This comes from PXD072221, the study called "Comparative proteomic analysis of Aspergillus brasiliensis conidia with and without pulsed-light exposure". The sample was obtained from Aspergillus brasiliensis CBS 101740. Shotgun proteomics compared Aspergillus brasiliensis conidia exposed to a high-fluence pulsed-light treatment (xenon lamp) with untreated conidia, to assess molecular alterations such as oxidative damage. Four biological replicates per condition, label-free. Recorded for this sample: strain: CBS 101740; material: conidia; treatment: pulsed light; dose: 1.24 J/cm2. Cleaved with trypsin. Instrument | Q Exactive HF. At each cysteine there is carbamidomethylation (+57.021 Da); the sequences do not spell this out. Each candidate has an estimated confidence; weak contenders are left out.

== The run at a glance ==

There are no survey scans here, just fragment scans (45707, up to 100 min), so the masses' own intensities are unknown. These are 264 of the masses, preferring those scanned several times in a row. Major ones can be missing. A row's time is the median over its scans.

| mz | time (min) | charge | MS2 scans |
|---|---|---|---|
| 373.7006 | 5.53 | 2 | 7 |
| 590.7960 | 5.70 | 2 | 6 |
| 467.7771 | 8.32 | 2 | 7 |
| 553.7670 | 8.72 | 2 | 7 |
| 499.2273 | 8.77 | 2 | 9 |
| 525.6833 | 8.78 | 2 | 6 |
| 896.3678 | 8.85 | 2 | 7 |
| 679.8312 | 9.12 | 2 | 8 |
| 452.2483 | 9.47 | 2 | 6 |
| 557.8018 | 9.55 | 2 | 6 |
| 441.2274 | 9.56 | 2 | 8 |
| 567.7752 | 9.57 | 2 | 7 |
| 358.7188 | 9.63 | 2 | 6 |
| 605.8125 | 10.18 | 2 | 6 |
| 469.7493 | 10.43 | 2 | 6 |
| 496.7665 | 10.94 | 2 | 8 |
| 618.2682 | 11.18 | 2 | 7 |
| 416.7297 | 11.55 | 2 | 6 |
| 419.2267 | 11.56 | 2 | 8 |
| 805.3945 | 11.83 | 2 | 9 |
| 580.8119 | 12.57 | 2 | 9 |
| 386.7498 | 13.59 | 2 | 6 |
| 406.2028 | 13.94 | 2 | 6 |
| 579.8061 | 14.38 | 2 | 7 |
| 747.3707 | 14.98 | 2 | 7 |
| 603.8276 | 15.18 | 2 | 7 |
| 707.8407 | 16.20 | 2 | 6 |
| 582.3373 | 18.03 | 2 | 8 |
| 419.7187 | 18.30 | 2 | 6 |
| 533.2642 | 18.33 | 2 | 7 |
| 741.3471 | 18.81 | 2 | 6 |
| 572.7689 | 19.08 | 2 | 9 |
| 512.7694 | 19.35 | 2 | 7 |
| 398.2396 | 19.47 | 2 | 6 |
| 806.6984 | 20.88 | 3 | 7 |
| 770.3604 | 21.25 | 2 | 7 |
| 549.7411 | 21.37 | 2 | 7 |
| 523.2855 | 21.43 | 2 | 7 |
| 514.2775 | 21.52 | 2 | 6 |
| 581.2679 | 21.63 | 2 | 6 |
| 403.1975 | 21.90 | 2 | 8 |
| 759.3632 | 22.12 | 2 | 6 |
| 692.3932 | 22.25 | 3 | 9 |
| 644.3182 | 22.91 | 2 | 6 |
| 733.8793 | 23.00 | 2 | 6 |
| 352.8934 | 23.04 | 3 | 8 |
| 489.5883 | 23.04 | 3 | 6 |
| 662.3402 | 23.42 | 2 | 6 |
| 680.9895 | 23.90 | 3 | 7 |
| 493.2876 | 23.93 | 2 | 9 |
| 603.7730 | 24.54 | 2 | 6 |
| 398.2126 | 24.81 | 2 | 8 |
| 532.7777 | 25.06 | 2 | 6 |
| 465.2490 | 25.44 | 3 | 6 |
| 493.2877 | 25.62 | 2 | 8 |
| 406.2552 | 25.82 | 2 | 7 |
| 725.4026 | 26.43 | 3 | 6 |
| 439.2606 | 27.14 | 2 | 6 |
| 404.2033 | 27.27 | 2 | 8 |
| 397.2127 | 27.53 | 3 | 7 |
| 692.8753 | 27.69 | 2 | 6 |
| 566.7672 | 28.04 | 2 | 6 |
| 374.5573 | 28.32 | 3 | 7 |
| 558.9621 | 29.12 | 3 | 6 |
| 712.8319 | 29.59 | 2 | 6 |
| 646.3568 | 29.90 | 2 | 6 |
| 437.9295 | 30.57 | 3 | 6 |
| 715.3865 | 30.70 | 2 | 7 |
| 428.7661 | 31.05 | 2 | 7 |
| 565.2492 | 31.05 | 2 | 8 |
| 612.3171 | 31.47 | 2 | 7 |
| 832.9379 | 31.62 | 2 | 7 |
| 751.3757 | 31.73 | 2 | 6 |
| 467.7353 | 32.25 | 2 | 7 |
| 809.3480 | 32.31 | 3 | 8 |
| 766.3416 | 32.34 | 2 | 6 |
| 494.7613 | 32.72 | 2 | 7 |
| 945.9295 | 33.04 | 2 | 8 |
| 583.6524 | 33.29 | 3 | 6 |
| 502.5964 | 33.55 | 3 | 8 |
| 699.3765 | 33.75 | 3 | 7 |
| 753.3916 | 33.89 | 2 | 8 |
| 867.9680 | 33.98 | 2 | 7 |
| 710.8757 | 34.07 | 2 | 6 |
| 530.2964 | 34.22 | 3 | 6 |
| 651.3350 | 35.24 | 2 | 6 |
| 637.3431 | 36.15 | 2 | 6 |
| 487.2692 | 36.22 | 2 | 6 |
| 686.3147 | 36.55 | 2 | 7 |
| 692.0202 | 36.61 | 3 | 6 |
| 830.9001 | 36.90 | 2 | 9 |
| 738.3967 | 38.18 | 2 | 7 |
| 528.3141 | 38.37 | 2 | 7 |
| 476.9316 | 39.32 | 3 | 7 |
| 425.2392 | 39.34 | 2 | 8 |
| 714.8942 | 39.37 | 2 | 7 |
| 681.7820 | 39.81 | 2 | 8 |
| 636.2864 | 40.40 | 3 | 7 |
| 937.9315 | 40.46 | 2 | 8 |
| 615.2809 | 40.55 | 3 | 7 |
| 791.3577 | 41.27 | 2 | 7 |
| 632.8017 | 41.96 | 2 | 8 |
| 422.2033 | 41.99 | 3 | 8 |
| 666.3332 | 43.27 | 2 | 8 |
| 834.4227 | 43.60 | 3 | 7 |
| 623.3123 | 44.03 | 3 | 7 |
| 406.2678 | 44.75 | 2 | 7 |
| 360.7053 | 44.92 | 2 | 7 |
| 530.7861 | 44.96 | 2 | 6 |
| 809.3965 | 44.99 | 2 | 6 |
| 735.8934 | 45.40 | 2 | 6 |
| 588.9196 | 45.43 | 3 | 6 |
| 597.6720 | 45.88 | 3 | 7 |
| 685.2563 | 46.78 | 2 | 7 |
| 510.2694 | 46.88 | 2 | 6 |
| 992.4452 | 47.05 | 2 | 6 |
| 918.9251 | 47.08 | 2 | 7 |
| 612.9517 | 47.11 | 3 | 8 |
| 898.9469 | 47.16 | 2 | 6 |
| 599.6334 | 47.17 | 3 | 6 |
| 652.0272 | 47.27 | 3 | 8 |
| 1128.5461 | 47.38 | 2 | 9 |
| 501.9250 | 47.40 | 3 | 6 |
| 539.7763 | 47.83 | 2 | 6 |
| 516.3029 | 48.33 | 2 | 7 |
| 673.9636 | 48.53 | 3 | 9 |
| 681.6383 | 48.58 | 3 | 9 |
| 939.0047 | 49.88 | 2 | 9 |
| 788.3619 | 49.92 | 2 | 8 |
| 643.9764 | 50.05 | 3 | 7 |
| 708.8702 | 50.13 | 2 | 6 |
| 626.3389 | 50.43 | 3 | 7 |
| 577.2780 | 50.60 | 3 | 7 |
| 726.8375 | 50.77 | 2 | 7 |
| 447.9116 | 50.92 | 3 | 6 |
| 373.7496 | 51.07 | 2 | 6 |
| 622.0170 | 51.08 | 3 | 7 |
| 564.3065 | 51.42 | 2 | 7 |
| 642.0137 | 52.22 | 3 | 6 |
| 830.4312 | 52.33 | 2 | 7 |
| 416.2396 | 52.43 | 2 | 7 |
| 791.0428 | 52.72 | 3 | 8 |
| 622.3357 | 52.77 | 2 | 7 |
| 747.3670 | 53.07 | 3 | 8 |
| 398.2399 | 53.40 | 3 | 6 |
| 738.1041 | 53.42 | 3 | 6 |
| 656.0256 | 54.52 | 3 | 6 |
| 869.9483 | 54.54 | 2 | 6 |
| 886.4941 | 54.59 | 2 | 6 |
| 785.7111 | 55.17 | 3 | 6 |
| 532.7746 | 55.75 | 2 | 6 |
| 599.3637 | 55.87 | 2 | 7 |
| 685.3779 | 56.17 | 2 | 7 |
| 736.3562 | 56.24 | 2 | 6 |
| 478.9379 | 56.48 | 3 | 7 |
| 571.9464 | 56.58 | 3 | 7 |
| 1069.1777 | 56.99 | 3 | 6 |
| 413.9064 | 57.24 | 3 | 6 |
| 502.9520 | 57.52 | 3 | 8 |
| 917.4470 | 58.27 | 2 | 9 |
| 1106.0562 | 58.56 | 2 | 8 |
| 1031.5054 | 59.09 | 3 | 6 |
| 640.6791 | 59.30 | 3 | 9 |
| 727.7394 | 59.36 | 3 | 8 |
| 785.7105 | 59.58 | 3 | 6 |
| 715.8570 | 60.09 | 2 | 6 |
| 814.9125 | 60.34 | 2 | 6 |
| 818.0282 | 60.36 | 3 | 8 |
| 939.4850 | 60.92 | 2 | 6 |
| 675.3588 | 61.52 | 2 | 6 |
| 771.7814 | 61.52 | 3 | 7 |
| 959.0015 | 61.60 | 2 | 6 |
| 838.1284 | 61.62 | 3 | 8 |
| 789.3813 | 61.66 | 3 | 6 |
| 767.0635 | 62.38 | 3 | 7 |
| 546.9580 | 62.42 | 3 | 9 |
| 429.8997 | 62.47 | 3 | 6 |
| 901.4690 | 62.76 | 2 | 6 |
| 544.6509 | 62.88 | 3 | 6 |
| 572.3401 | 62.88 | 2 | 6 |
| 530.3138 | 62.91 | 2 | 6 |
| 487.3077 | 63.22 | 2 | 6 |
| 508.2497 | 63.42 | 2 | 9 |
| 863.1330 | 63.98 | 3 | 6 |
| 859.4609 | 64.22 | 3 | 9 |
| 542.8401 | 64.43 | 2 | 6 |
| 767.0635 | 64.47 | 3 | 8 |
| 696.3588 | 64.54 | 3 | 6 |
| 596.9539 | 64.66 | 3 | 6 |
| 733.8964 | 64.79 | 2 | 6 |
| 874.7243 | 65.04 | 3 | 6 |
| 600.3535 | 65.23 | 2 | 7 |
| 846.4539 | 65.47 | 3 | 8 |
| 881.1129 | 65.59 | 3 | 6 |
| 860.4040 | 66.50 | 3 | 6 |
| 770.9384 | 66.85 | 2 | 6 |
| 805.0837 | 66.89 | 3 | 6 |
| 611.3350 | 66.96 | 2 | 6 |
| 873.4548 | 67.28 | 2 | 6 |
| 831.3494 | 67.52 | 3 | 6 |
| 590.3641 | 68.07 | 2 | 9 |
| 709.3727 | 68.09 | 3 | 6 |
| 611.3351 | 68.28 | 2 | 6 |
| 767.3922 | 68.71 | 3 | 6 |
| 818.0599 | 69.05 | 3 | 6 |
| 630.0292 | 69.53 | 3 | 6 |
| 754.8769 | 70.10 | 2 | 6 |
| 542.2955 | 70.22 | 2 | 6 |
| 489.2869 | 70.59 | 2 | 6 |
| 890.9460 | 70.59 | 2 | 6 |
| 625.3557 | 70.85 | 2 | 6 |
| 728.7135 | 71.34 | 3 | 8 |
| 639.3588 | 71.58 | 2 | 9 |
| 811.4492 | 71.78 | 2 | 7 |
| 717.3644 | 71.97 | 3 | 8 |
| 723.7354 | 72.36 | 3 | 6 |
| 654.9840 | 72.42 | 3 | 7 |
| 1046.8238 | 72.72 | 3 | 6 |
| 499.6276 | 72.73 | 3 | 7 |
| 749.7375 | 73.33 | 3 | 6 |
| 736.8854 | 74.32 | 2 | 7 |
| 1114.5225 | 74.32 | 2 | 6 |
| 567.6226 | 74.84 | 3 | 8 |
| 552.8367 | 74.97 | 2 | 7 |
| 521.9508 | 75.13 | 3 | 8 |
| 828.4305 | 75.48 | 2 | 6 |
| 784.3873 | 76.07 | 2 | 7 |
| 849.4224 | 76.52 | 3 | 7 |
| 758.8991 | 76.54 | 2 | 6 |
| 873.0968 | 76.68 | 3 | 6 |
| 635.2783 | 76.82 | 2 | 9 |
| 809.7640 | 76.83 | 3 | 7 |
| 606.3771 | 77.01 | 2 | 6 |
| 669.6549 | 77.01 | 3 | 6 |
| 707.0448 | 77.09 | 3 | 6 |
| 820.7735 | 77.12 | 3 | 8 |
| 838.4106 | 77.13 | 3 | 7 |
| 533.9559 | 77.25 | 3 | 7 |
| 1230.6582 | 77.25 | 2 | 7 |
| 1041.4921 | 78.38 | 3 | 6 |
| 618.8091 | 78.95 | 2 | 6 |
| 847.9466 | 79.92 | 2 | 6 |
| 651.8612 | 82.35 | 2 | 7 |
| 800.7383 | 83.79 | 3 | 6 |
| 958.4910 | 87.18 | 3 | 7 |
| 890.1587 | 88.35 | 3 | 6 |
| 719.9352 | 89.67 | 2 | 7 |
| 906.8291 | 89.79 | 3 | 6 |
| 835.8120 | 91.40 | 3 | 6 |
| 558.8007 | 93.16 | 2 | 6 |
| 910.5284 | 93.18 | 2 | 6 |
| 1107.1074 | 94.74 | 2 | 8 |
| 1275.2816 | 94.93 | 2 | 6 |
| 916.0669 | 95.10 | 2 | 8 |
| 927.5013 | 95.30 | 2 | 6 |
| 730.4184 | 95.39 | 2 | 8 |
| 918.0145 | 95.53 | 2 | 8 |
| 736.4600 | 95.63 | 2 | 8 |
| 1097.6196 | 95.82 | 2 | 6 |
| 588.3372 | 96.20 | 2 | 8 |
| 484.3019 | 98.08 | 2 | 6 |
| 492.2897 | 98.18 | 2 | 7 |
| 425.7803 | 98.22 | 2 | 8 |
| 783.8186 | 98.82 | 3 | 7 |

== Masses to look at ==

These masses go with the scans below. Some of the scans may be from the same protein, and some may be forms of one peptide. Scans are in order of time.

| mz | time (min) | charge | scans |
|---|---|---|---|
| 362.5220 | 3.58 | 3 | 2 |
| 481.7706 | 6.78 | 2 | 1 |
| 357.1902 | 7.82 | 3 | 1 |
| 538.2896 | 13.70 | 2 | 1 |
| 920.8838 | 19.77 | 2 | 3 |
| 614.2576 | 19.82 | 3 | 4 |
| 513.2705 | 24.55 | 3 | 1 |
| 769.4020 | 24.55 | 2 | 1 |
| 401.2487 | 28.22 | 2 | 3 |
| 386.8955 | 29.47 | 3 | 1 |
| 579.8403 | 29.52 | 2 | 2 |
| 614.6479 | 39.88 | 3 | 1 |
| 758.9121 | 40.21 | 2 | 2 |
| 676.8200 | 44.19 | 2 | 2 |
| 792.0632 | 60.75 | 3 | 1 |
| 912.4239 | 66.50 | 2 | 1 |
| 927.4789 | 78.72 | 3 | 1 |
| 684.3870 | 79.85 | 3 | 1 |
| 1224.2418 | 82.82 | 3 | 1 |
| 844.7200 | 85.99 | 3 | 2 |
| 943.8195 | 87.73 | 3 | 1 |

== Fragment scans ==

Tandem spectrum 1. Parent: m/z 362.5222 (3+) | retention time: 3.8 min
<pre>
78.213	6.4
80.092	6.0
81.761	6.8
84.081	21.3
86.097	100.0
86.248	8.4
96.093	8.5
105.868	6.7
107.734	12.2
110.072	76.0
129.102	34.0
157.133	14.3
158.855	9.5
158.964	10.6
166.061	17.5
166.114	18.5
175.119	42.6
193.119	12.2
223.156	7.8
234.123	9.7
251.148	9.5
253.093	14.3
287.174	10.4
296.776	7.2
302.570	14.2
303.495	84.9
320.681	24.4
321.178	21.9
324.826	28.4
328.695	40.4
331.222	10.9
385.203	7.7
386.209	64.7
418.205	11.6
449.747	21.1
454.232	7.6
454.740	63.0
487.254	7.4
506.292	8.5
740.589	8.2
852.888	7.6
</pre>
Proposed peptides:
- IHDM[Oxidation]IERR	0.95
Source protein: RNA helicase (ASPBRDRAFT_378472, A0A1L9UVV3)
Identified fragments:
  86.097 imm(L/I)
  110.072 imm(H)
  166.114 y2^2
  175.119 y1
  223.156 a2
  251.148 b2
  287.174 y4^2
  324.826 y7^3
  331.222 y2
  386.209 y6-CH4SO^2
  418.205 y6^2

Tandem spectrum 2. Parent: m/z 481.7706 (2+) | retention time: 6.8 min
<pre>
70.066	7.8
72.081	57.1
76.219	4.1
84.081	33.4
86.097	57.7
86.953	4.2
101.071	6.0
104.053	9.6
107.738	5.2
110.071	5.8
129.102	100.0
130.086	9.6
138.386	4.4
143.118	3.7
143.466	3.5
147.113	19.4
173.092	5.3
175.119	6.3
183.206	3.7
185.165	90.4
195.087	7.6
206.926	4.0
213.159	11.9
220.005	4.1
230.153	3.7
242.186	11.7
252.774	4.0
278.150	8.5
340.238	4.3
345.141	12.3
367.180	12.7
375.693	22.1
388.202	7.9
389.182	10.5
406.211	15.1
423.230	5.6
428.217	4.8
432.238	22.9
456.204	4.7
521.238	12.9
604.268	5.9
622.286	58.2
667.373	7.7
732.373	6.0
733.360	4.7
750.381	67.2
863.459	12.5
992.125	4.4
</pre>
Proposed peptides:
- VLKTDQMK	0.99
Source protein: RNA helicase (ASPBRDRAFT_378472, A0A1L9UVV3)
Identified fragments:
  72.081 imm(V)
  84.081 imm(K-NH3)
  86.097 imm(L/I)
  101.071 imm(Q)
  104.053 imm(M)
  129.102 y1-H2O
  130.086 y1-NH3
  147.113 y1
  185.165 a2
  213.159 b2
  242.186 internal LK
  278.150 y2
  345.141 internal TDQ
  367.180 y6-NH3^2
  375.693 y6^2
  388.202 y3-H2O
  389.182 y3-NH3
  406.211 y3
  423.230 y7-H2O^2
  432.238 y7^2
  521.238 y4
  604.268 y5-H2O
  622.286 y5
  667.373 b6-H2O
  732.373 y6-H2O
  733.360 y6-NH3
  750.381 y6
  863.459 y7

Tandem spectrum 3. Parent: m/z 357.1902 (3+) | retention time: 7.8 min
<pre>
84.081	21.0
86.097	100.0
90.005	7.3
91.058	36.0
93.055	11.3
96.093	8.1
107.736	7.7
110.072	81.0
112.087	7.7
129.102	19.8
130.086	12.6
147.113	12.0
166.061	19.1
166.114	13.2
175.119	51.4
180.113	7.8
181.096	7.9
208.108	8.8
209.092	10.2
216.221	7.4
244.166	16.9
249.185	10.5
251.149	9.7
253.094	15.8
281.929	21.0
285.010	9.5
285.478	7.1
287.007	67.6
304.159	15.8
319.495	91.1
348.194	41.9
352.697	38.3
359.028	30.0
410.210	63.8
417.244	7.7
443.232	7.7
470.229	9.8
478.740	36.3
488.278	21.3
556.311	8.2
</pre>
Relative to scan 1, the neutral mass is about 16.00 Da lighter. Recurring here: that scan's b2, y1 and y2^2. Moved by the same mass, divided by the ion's charge: scan 1's y6^2 to 410.210, y7^3 to 319.495.
Proposed peptides:
- IHDMIERR	0.95
Source protein: RNA helicase (ASPBRDRAFT_378472, A0A1L9UVV3)
Identified fragments:
  86.097 imm(L/I)
  110.072 imm(H)
  112.087 imm(R-NH3)
  166.114 y2^2
  175.119 y1
  251.149 b2
  253.094 internal HD
  319.495 y7^3
  352.697 y5^2
  410.210 y6^2
  443.232 y3-NH3
  470.229 y7-NH3^2
  478.740 y7^2

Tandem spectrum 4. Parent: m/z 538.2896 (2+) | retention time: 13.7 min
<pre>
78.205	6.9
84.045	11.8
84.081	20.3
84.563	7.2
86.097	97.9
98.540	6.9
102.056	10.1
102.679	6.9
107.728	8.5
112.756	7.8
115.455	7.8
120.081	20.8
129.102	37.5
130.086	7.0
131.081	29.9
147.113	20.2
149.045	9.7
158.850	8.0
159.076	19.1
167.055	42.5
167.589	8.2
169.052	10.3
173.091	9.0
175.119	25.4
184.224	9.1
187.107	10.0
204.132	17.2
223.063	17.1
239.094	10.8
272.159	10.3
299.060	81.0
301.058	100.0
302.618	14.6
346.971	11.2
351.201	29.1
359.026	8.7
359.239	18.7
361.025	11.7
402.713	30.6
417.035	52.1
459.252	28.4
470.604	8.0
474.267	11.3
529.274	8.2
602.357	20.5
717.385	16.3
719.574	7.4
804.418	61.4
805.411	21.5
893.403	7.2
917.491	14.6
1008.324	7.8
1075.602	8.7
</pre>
Proposed peptides:
- SAISDKDLAR	0.99
Source protein: Alanine--tRNA ligase (ALA1, A0A1L9UII1)
Identified fragments:
  84.081 imm(K-NH3)
  86.097 imm(L/I)
  131.081 a2
  159.076 b2
  175.119 y1
  272.159 b3
  359.239 y3
  402.713 y7^2
  459.252 y8^2
  474.267 y4
  602.357 y5
  717.385 y6
  804.418 y7
  917.491 y8

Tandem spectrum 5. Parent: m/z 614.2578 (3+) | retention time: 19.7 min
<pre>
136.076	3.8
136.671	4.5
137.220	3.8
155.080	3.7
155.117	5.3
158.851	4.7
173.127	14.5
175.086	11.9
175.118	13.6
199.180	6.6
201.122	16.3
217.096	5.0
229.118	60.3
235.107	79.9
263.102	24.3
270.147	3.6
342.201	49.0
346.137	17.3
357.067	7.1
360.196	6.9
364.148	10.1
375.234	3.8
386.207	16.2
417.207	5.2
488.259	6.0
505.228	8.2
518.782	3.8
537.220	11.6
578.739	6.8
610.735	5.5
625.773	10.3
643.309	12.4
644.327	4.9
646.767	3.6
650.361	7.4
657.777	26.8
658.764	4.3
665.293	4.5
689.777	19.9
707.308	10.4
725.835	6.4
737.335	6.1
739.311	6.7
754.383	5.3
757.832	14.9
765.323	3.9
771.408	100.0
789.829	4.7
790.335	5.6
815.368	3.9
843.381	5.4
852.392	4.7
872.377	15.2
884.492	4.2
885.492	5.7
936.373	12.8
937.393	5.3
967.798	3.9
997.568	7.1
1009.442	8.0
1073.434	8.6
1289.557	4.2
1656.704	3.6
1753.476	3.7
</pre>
Proposed peptides:
- DFTVSAM[Oxidation]HGDM[Oxidation]EQGQR	0.99
Source protein: RNA helicase (ASPBRDRAFT_378472, A0A1L9UVV3)
Identified fragments:
  175.118 y1
  235.107 a2
  263.102 b2
  346.137 b3-H2O
  360.196 y3
  364.148 b3
  488.259 y4
  537.220 y9^2
  578.739 y10-CH4SO^2
  610.735 y10^2
  657.777 y12-CH4SO^2
  689.777 y12^2
  707.308 y13-CH4SO^2
  739.311 y13^2
  757.832 y14-CH4SO^2
  789.829 y14^2
  790.335 y14^2 M+1
  872.377 y8-CH4SO
  936.373 y8
  1009.442 y9-CH4SO
  1073.434 y9

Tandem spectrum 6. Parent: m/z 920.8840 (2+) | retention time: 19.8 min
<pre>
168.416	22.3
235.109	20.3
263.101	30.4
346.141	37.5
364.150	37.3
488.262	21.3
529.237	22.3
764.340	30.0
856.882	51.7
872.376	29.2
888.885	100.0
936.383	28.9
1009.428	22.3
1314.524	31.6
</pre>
The same neutral mass as scan 5, at another charge and at about the same time. Recurring here: scan 5's b2, b3, y4 and y8.
Proposed peptides:
- DFTVSAM[Oxidation]HGDM[Oxidation]EQGQR	0.90
Source protein: RNA helicase (ASPBRDRAFT_378472, A0A1L9UVV3)
Identified fragments:
  235.109 a2
  263.101 b2
  346.141 b3-H2O
  364.150 b3
  488.262 y4
  764.340 y6
  888.885 prec-CH4SO^2
  936.383 y8

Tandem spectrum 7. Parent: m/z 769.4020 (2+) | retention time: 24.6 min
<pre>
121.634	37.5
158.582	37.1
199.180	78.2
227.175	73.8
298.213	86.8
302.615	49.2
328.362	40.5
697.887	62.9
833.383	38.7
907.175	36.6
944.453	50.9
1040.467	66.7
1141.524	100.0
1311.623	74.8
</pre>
Proposed peptides:
- IIAVTGEDAHEVQR	0.90
Source protein: Alanine--tRNA ligase (ALA1, A0A1L9UII1)
Identified fragments:
  199.180 a2
  227.175 b2
  298.213 b3
  1040.467 y9
  1141.524 y10
  1311.623 y12

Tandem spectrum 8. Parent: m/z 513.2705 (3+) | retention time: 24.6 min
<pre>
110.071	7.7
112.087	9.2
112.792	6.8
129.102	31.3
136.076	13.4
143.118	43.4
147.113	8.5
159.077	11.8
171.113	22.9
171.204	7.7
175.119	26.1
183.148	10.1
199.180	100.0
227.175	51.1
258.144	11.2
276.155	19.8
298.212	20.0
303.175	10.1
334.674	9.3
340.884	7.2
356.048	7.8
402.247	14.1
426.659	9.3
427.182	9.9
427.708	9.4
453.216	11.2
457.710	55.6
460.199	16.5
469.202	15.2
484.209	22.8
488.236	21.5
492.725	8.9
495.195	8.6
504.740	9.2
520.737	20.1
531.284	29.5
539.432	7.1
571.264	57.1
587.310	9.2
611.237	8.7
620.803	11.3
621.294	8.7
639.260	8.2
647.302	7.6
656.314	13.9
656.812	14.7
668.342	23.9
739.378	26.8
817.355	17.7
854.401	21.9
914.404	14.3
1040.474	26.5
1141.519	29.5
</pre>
Same neutral mass as scan 7, in a different charge state and at about the same time. Recurring here: scan 7's b2, b3, y9 and y10.
Proposed peptides:
- IIAVTGEDAHEVQR	0.99
Source protein: Alanine--tRNA ligase (ALA1, A0A1L9UII1)
Identified fragments:
  110.071 imm(H)
  112.087 imm(R-NH3)
  143.118 internal AV-CO
  159.077 internal TG
  171.113 internal AV
  175.119 y1
  199.180 a2
  227.175 b2
  258.144 internal VTG
  298.212 b3
  303.175 y2
  334.674 y5^2
  402.247 y3
  427.708 y7^2
  520.737 y9^2
  531.284 y4
  571.264 y10^2
  620.803 y11^2
  647.302 y12-H2O^2
  656.314 y12^2
  656.812 y12^2 M+1
  668.342 y5
  739.378 y6
  854.401 y7
  1040.474 y9
  1141.519 y10

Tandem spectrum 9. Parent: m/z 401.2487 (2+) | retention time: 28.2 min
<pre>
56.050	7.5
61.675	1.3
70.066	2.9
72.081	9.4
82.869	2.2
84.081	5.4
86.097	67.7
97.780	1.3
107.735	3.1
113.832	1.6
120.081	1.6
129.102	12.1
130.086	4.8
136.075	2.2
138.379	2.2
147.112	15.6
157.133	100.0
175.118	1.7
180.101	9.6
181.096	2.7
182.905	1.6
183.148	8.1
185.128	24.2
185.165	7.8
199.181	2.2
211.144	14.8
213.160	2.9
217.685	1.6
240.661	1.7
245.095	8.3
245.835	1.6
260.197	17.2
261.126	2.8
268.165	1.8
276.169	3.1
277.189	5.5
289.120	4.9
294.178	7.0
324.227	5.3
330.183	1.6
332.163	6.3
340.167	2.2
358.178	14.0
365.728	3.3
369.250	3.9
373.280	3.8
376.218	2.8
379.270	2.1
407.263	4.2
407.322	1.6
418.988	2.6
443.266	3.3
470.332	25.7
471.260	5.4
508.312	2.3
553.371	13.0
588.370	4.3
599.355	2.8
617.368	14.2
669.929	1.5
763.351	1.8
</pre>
Proposed peptides:
- AIM[Oxidation]PIIK	0.99
Source protein: RNA helicase (ASPBRDRAFT_378472, A0A1L9UVV3)
Identified fragments:
  70.066 imm(P)
  84.081 imm(K-NH3)
  86.097 imm(L/I)
  129.102 y1-H2O
  130.086 y1-NH3
  147.112 y1
  157.133 a2
  183.148 internal PI-CO
  185.128 b2
  211.144 internal PI
  245.095 internal M[Oxidation]P
  260.197 y2
  261.126 internal IM[Oxidation]
  268.165 b3-CH4SO
  324.227 internal PII
  332.163 b3
  358.178 internal IM[Oxidation]P
  365.728 y6^2
  369.250 prec-CH4SO^2
  373.280 y3
  470.332 y4
  471.260 internal IM[Oxidation]PI
  553.371 y5-CH4SO
  617.368 y5

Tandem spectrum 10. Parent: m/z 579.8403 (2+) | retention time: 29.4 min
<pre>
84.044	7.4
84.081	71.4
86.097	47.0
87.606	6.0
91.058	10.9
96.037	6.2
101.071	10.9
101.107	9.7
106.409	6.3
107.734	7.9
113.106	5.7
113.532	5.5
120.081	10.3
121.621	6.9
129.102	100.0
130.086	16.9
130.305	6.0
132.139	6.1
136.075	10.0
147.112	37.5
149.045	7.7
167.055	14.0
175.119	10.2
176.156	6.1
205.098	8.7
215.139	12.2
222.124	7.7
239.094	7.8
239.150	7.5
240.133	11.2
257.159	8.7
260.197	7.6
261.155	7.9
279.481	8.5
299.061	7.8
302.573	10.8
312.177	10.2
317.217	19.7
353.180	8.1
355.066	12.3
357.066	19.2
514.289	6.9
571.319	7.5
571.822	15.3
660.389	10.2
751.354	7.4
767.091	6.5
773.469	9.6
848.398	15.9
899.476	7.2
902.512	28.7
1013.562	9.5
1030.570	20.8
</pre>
Proposed peptides:
- KQELTLEGIK	0.99
Source protein: RNA helicase (ASPBRDRAFT_378472, A0A1L9UVV3)
Identified fragments:
  84.044 imm(E-H2O)
  84.081 imm(K-NH3)
  86.097 imm(L/I)
  101.071 imm(Q)
  101.107 a1
  129.102 y1-H2O
  130.086 y1-NH3
  147.112 y1
  239.150 b2-H2O
  240.133 b2-NH3
  257.159 b2
  260.197 y2
  317.217 y3
  571.319 prec-NH3^2
  660.389 y6
  773.469 y7
  899.476 b8
  902.512 y8
  1030.570 y9

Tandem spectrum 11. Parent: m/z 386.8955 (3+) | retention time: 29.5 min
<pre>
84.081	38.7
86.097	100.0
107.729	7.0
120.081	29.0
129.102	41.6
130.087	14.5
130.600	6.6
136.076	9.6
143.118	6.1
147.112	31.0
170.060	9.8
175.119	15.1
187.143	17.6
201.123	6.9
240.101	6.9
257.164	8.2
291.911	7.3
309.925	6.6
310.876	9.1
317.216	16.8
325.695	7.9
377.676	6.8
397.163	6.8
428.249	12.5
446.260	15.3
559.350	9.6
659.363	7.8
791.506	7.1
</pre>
The same neutral mass as scan 10, at another charge and at about the same time. The peaks in common include scan 10's b2, y1 and y3.
Proposed peptides:
- KQELTLEGIK	0.99
Source protein: RNA helicase (ASPBRDRAFT_378472, A0A1L9UVV3)
Identified fragments:
  84.081 imm(K-NH3)
  86.097 imm(L/I)
  120.081 b2-H2O^2
  129.102 y1-H2O
  130.087 y1-NH3
  130.600 y2^2
  147.112 y1
  257.164 b2
  317.216 y3
  428.249 y4-H2O
  446.260 y4
  559.350 y5

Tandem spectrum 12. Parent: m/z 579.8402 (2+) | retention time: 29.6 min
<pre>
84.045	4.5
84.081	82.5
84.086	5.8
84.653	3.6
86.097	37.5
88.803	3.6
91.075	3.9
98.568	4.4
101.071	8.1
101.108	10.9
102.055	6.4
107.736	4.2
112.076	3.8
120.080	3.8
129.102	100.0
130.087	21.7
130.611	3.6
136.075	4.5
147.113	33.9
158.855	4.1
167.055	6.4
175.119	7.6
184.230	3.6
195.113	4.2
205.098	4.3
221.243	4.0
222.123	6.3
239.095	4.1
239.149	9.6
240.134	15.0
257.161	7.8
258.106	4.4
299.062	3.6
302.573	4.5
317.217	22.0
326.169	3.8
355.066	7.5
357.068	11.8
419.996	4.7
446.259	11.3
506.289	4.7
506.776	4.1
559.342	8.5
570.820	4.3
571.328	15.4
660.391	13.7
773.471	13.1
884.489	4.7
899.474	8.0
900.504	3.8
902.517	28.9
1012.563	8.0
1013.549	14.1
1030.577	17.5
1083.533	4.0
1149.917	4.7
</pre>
The same precursor as scan 10 and at about the same time. Shared peaks include scan 10's b2, b8, y1, y3, y6, y7, y8 and y9.
Proposed peptides:
- KQELTLEGIK	0.99
Source protein: RNA helicase (ASPBRDRAFT_378472, A0A1L9UVV3)
Identified fragments:
  84.045 imm(E-H2O)
  84.081 imm(K-NH3)
  86.097 imm(L/I)
  101.071 imm(Q)
  101.108 a1
  102.055 imm(E)
  129.102 y1-H2O
  130.087 y1-NH3
  147.113 y1
  239.149 b2-H2O
  240.134 b2-NH3
  257.161 b2
  258.106 internal QE
  317.217 y3
  446.259 y4
  559.342 y5
  571.328 prec-NH3^2
  660.391 y6
  773.471 y7
  899.474 b8
  902.517 y8
  1012.563 b9
  1013.549 y9-NH3
  1030.577 y9

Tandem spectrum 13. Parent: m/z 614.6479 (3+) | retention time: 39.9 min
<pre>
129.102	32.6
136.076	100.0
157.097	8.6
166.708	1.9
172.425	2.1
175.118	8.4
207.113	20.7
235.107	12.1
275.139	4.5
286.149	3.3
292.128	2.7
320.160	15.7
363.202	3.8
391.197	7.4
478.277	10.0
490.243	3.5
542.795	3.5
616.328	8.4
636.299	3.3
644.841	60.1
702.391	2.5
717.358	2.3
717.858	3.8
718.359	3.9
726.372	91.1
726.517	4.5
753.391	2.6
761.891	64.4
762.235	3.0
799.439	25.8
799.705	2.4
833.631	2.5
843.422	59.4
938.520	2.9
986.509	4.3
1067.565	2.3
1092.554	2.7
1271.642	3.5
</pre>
Proposed peptides:
- GVYAYGFERPSAIQQR	0.99
Source protein: RNA helicase (ASPBRDRAFT_378472, A0A1L9UVV3)
Identified fragments:
  129.102 a2
  136.076 imm(Y)
  157.097 b2
  175.118 y1
  207.113 internal YA-CO
  235.107 internal YA
  286.149 y2-NH3
  292.128 internal AYG
  320.160 b3
  363.202 a4
  391.197 b4
  478.277 y8^2
  490.243 internal GFER
  542.795 y9^2
  616.328 y10^2
  644.841 y11^2
  702.391 y6
  717.858 y12-NH3^2
  718.359 y12-NH3^2 M+1
  726.372 y12^2
  761.891 y13^2
  799.439 y7
  843.422 y14^2
  938.520 y8-NH3
  1067.565 y9-NH3
  1271.642 y11-NH3

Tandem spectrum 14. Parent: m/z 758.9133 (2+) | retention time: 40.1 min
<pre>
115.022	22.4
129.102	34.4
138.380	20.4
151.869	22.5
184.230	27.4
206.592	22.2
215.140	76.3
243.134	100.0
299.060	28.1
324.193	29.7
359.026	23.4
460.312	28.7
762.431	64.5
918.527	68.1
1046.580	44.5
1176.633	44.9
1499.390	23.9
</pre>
Proposed peptides:
- ELVEQGVSSQTIVK	0.90
Source protein: T-complex protein 1 subunit eta (ASPBRDRAFT_44947, A0A1L9UGA7)
Identified fragments:
  129.102 y1-H2O
  215.140 a2
  243.134 b2
  324.193 b3-H2O
  460.312 y4
  762.431 y7
  918.527 y9
  1046.580 y10

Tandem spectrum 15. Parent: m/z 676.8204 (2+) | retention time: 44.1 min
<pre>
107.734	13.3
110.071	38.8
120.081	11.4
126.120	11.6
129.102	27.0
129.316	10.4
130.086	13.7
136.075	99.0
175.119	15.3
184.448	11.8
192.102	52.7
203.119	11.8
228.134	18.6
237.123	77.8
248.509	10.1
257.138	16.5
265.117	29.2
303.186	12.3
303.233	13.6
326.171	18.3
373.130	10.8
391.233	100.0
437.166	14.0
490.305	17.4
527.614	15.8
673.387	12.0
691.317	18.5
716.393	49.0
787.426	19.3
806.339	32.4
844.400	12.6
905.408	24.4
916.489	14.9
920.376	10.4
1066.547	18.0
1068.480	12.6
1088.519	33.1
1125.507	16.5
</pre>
Proposed peptides:
- YTGDEAPEVPFK	0.99
Source protein: FAD-binding PCMH-type domain-containing protein (ASPBRDRAFT_46593, A0A1L9U9V7)
Identified fragments:
  120.081 imm(F)
  129.102 y1-H2O
  130.086 y1-NH3
  136.075 imm(Y)
  237.123 a2
  265.117 b2
  326.171 internal PEV
  391.233 y3
  437.166 b4
  490.305 y4
  716.393 y6
  787.426 y7
  916.489 y8
  1088.519 y10

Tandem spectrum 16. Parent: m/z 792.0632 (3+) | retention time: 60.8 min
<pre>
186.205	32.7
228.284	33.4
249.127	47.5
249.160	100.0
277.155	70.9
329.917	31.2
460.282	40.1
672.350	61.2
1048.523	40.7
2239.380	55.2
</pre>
Proposed peptides:
- LYVTYFEGNKEGGLEPDLEAK selected as M+2	0.60
- none of these	0.40
Source protein: Alanine--tRNA ligase (ALA1, A0A1L9UII1), if the peptide is right
Identified fragments:
  249.160 a2
  277.155 b2
  460.282 y4
  672.350 y6
  1048.523 y19^2

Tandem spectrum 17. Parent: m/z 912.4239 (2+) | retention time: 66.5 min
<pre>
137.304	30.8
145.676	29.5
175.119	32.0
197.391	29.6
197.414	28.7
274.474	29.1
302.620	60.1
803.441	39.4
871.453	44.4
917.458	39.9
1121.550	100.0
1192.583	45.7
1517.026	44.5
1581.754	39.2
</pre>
Proposed peptides:
- QLCDNAGFDATDILNR selected as M+1	0.90
Source protein: T-complex protein 1 subunit eta (ASPBRDRAFT_44947, A0A1L9UGA7)
Identified fragments:
  175.119 y1
  917.458 y8
  1121.550 y10
  1192.583 y11

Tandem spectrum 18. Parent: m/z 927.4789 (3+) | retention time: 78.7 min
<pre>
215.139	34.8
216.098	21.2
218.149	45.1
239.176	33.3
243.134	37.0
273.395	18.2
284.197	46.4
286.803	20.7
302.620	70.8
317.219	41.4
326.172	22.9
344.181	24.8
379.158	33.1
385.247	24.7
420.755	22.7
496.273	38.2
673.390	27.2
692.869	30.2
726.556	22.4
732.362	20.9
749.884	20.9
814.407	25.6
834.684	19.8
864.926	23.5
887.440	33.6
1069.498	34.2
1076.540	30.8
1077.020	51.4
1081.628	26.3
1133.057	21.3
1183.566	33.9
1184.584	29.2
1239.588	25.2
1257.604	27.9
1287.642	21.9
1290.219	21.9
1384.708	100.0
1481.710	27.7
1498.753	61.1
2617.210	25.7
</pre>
Proposed peptides:
- VALETITNYFQNPENQDKGWLVAK selected as M+2	0.90
Source protein: Alanine--tRNA ligase (ALA1, A0A1L9UII1)
Identified fragments:
  215.139 internal TI
  216.098 internal TN
  218.149 y2
  243.134 internal LE
  284.197 b3
  317.219 y3
  326.172 internal LET-H2O
  344.181 internal LET
  379.158 internal TNY
  496.273 b5-H2O
  692.869 y12^2
  749.884 y13^2
  887.440 y15^2
  1076.540 y18^2
  1133.057 y19^2
  1239.588 y21-NH3^2
  1384.708 y12
  1481.710 y13-NH3
  1498.753 y13

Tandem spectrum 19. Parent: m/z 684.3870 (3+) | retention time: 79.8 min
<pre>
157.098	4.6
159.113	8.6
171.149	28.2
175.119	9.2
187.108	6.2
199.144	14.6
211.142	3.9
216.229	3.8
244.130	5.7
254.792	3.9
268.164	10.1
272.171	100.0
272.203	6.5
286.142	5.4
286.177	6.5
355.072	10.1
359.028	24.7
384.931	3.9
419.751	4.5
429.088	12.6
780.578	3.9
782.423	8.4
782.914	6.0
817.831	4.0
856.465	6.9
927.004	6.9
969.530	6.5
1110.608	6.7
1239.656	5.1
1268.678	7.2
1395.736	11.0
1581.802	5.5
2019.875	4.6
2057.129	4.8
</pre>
Proposed peptides:
- VVSVGVELGEILQNVKDPR	0.90
Source protein: Alanine--tRNA ligase (ALA1, A0A1L9UII1)
Identified fragments:
  157.098 internal VG
  159.113 internal VS-CO
  171.149 a2
  175.119 y1
  187.108 internal VS
  199.144 b2
  244.130 internal KD
  268.164 b3-H2O
  272.171 y2
  286.142 internal GVE
  286.177 b3
  856.465 y7
  927.004 y17^2
  969.530 b10

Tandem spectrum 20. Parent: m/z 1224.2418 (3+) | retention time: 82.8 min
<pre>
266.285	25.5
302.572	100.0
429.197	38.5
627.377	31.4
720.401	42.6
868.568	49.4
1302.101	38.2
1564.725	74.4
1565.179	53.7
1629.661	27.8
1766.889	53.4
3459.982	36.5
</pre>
Proposed peptides:
- GLEEIPEGQ[Deamidated]IESNYDEVTDSFDSMDLKPELLR selected as M+1	0.45
- GLEEIPEGQIESNYDEVTDSFDSMDLKPELLR selected as M+2	0.10
- GLEEIPEGQIESN[Deamidated]YDEVTDSFDSMDLKPELLR selected as M+1	0.05
- none of these	0.40
Either deamidation, or the instrument picked a heavier isotope.
Source protein: RNA helicase (ASPBRDRAFT_378472, A0A1L9UVV3), if the peptide is right
Identified fragments (first sequence):
  429.197 b4
  627.377 y5
  868.568 y7
  1302.101 y22^2
  1564.725 y27^2
  1766.889 y15

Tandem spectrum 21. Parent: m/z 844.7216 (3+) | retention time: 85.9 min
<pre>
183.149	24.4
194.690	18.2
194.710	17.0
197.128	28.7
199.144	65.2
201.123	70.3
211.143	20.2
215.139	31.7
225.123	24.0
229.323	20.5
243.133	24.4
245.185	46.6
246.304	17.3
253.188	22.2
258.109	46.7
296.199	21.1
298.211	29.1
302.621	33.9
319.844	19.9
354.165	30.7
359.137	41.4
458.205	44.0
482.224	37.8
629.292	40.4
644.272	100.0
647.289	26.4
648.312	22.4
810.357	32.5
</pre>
Proposed peptides:
- EIEQFYSTQIEEM[Oxidation]PM[Oxidation]NVADLI	0.60
- none of these	0.40
Source protein: RNA helicase (ASPBRDRAFT_378472, A0A1L9UVV3), if the peptide is right
Identified fragments:
  215.139 a2
  225.123 b2-H2O
  243.133 b2
  245.185 y2
  354.165 b3-H2O
  359.137 internal PM[Oxidation]N
  458.205 internal PM[Oxidation]NV
  482.224 b4-H2O
  629.292 b5-H2O
  644.272 internal PM[Oxidation]NVAD
  810.357 b6

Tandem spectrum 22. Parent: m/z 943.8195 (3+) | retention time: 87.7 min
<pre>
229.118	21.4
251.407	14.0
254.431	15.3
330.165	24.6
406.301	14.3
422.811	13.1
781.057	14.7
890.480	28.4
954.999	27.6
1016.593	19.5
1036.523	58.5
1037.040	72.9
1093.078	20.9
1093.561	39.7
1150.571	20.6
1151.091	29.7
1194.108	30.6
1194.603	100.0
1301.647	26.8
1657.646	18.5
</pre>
Proposed peptides:
- LDTLSDLYETVTITQAVIFCNTRR	0.90
Source protein: RNA helicase (ASPBRDRAFT_378472, A0A1L9UVV3)
Identified fragments:
  229.118 b2
  330.165 b3
  890.480 y15^2
  954.999 y16^2
  1036.523 y17^2
  1093.078 y18^2
  1150.571 y19^2
  1194.108 y20^2

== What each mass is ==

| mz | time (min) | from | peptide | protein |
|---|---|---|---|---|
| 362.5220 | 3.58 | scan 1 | IHDM[Oxidation]IERR | RNA helicase (A0A1L9UVV3) |
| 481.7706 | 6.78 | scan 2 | VLKTDQMK | RNA helicase (A0A1L9UVV3) |
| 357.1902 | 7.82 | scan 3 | IHDMIERR | RNA helicase (A0A1L9UVV3) |
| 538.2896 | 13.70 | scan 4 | SAISDKDLAR | ALA1 |
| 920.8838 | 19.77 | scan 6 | DFTVSAM[Oxidation]HGDM[Oxidation]EQGQR | RNA helicase (A0A1L9UVV3) |
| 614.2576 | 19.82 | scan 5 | DFTVSAM[Oxidation]HGDM[Oxidation]EQGQR | RNA helicase (A0A1L9UVV3) |
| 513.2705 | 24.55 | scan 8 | IIAVTGEDAHEVQR | ALA1 |
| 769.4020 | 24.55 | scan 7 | IIAVTGEDAHEVQR | ALA1 |
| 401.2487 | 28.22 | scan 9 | AIM[Oxidation]PIIK | RNA helicase (A0A1L9UVV3) |
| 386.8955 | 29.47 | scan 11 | KQELTLEGIK | RNA helicase (A0A1L9UVV3) |
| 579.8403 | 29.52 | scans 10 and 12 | KQELTLEGIK | RNA helicase (A0A1L9UVV3) |
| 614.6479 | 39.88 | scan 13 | GVYAYGFERPSAIQQR | RNA helicase (A0A1L9UVV3) |
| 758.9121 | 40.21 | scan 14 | ELVEQGVSSQTIVK | T-complex protein 1 subunit eta (A0A1L9UGA7) |
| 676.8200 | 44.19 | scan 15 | YTGDEAPEVPFK | FAD-binding PCMH-type domain-containing protein (A0A1L9U9V7) |
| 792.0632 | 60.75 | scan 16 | LYVTYFEGNKEGGLEPDLEAK selected as M+2 (uncertain) | ALA1, if the peptide is right |
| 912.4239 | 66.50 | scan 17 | QLCDNAGFDATDILNR selected as M+1 | T-complex protein 1 subunit eta (A0A1L9UGA7) |
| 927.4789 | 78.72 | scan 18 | VALETITNYFQNPENQDKGWLVAK selected as M+2 | ALA1 |
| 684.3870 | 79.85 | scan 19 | VVSVGVELGEILQNVKDPR | ALA1 |
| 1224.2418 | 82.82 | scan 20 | GLEEIPEGQ[Deamidated]IESNYDEVTDSFDSMDLKPELLR selected as M+1 (only a guess) | RNA helicase (A0A1L9UVV3), if the peptide is right |
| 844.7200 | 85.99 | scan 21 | EIEQFYSTQIEEM[Oxidation]PM[Oxidation]NVADLI (uncertain) | RNA helicase (A0A1L9UVV3), if the peptide is right |
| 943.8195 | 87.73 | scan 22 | LDTLSDLYETVTITQAVIFCNTRR | RNA helicase (A0A1L9UVV3) |

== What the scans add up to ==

- Scans 1, 2, 3, 5, 6, 9, 10, 11, 12, 13 and 22: 7 peptides of RNA helicase (ASPBRDRAFT_378472, A0A1L9UVV3). These scans cover residues 39-61, 120-135, 196-205, 218-241 and 254-269 of its 364 residues. Scans 20 and 21 may belong here too.
- Scans 4, 7, 8, 18 and 19: 4 peptides of Alanine--tRNA ligase (ALA1, A0A1L9UII1). These scans cover residues 700-709, 754-772, 810-823 and 893-916 of its 1019 residues. Scan 16 may belong here too.
- Scans 14 and 17: 2 peptides of T-complex protein 1 subunit eta (ASPBRDRAFT_44947, A0A1L9UGA7). These scans cover residues 114-127 and 456-471 of its 565 residues.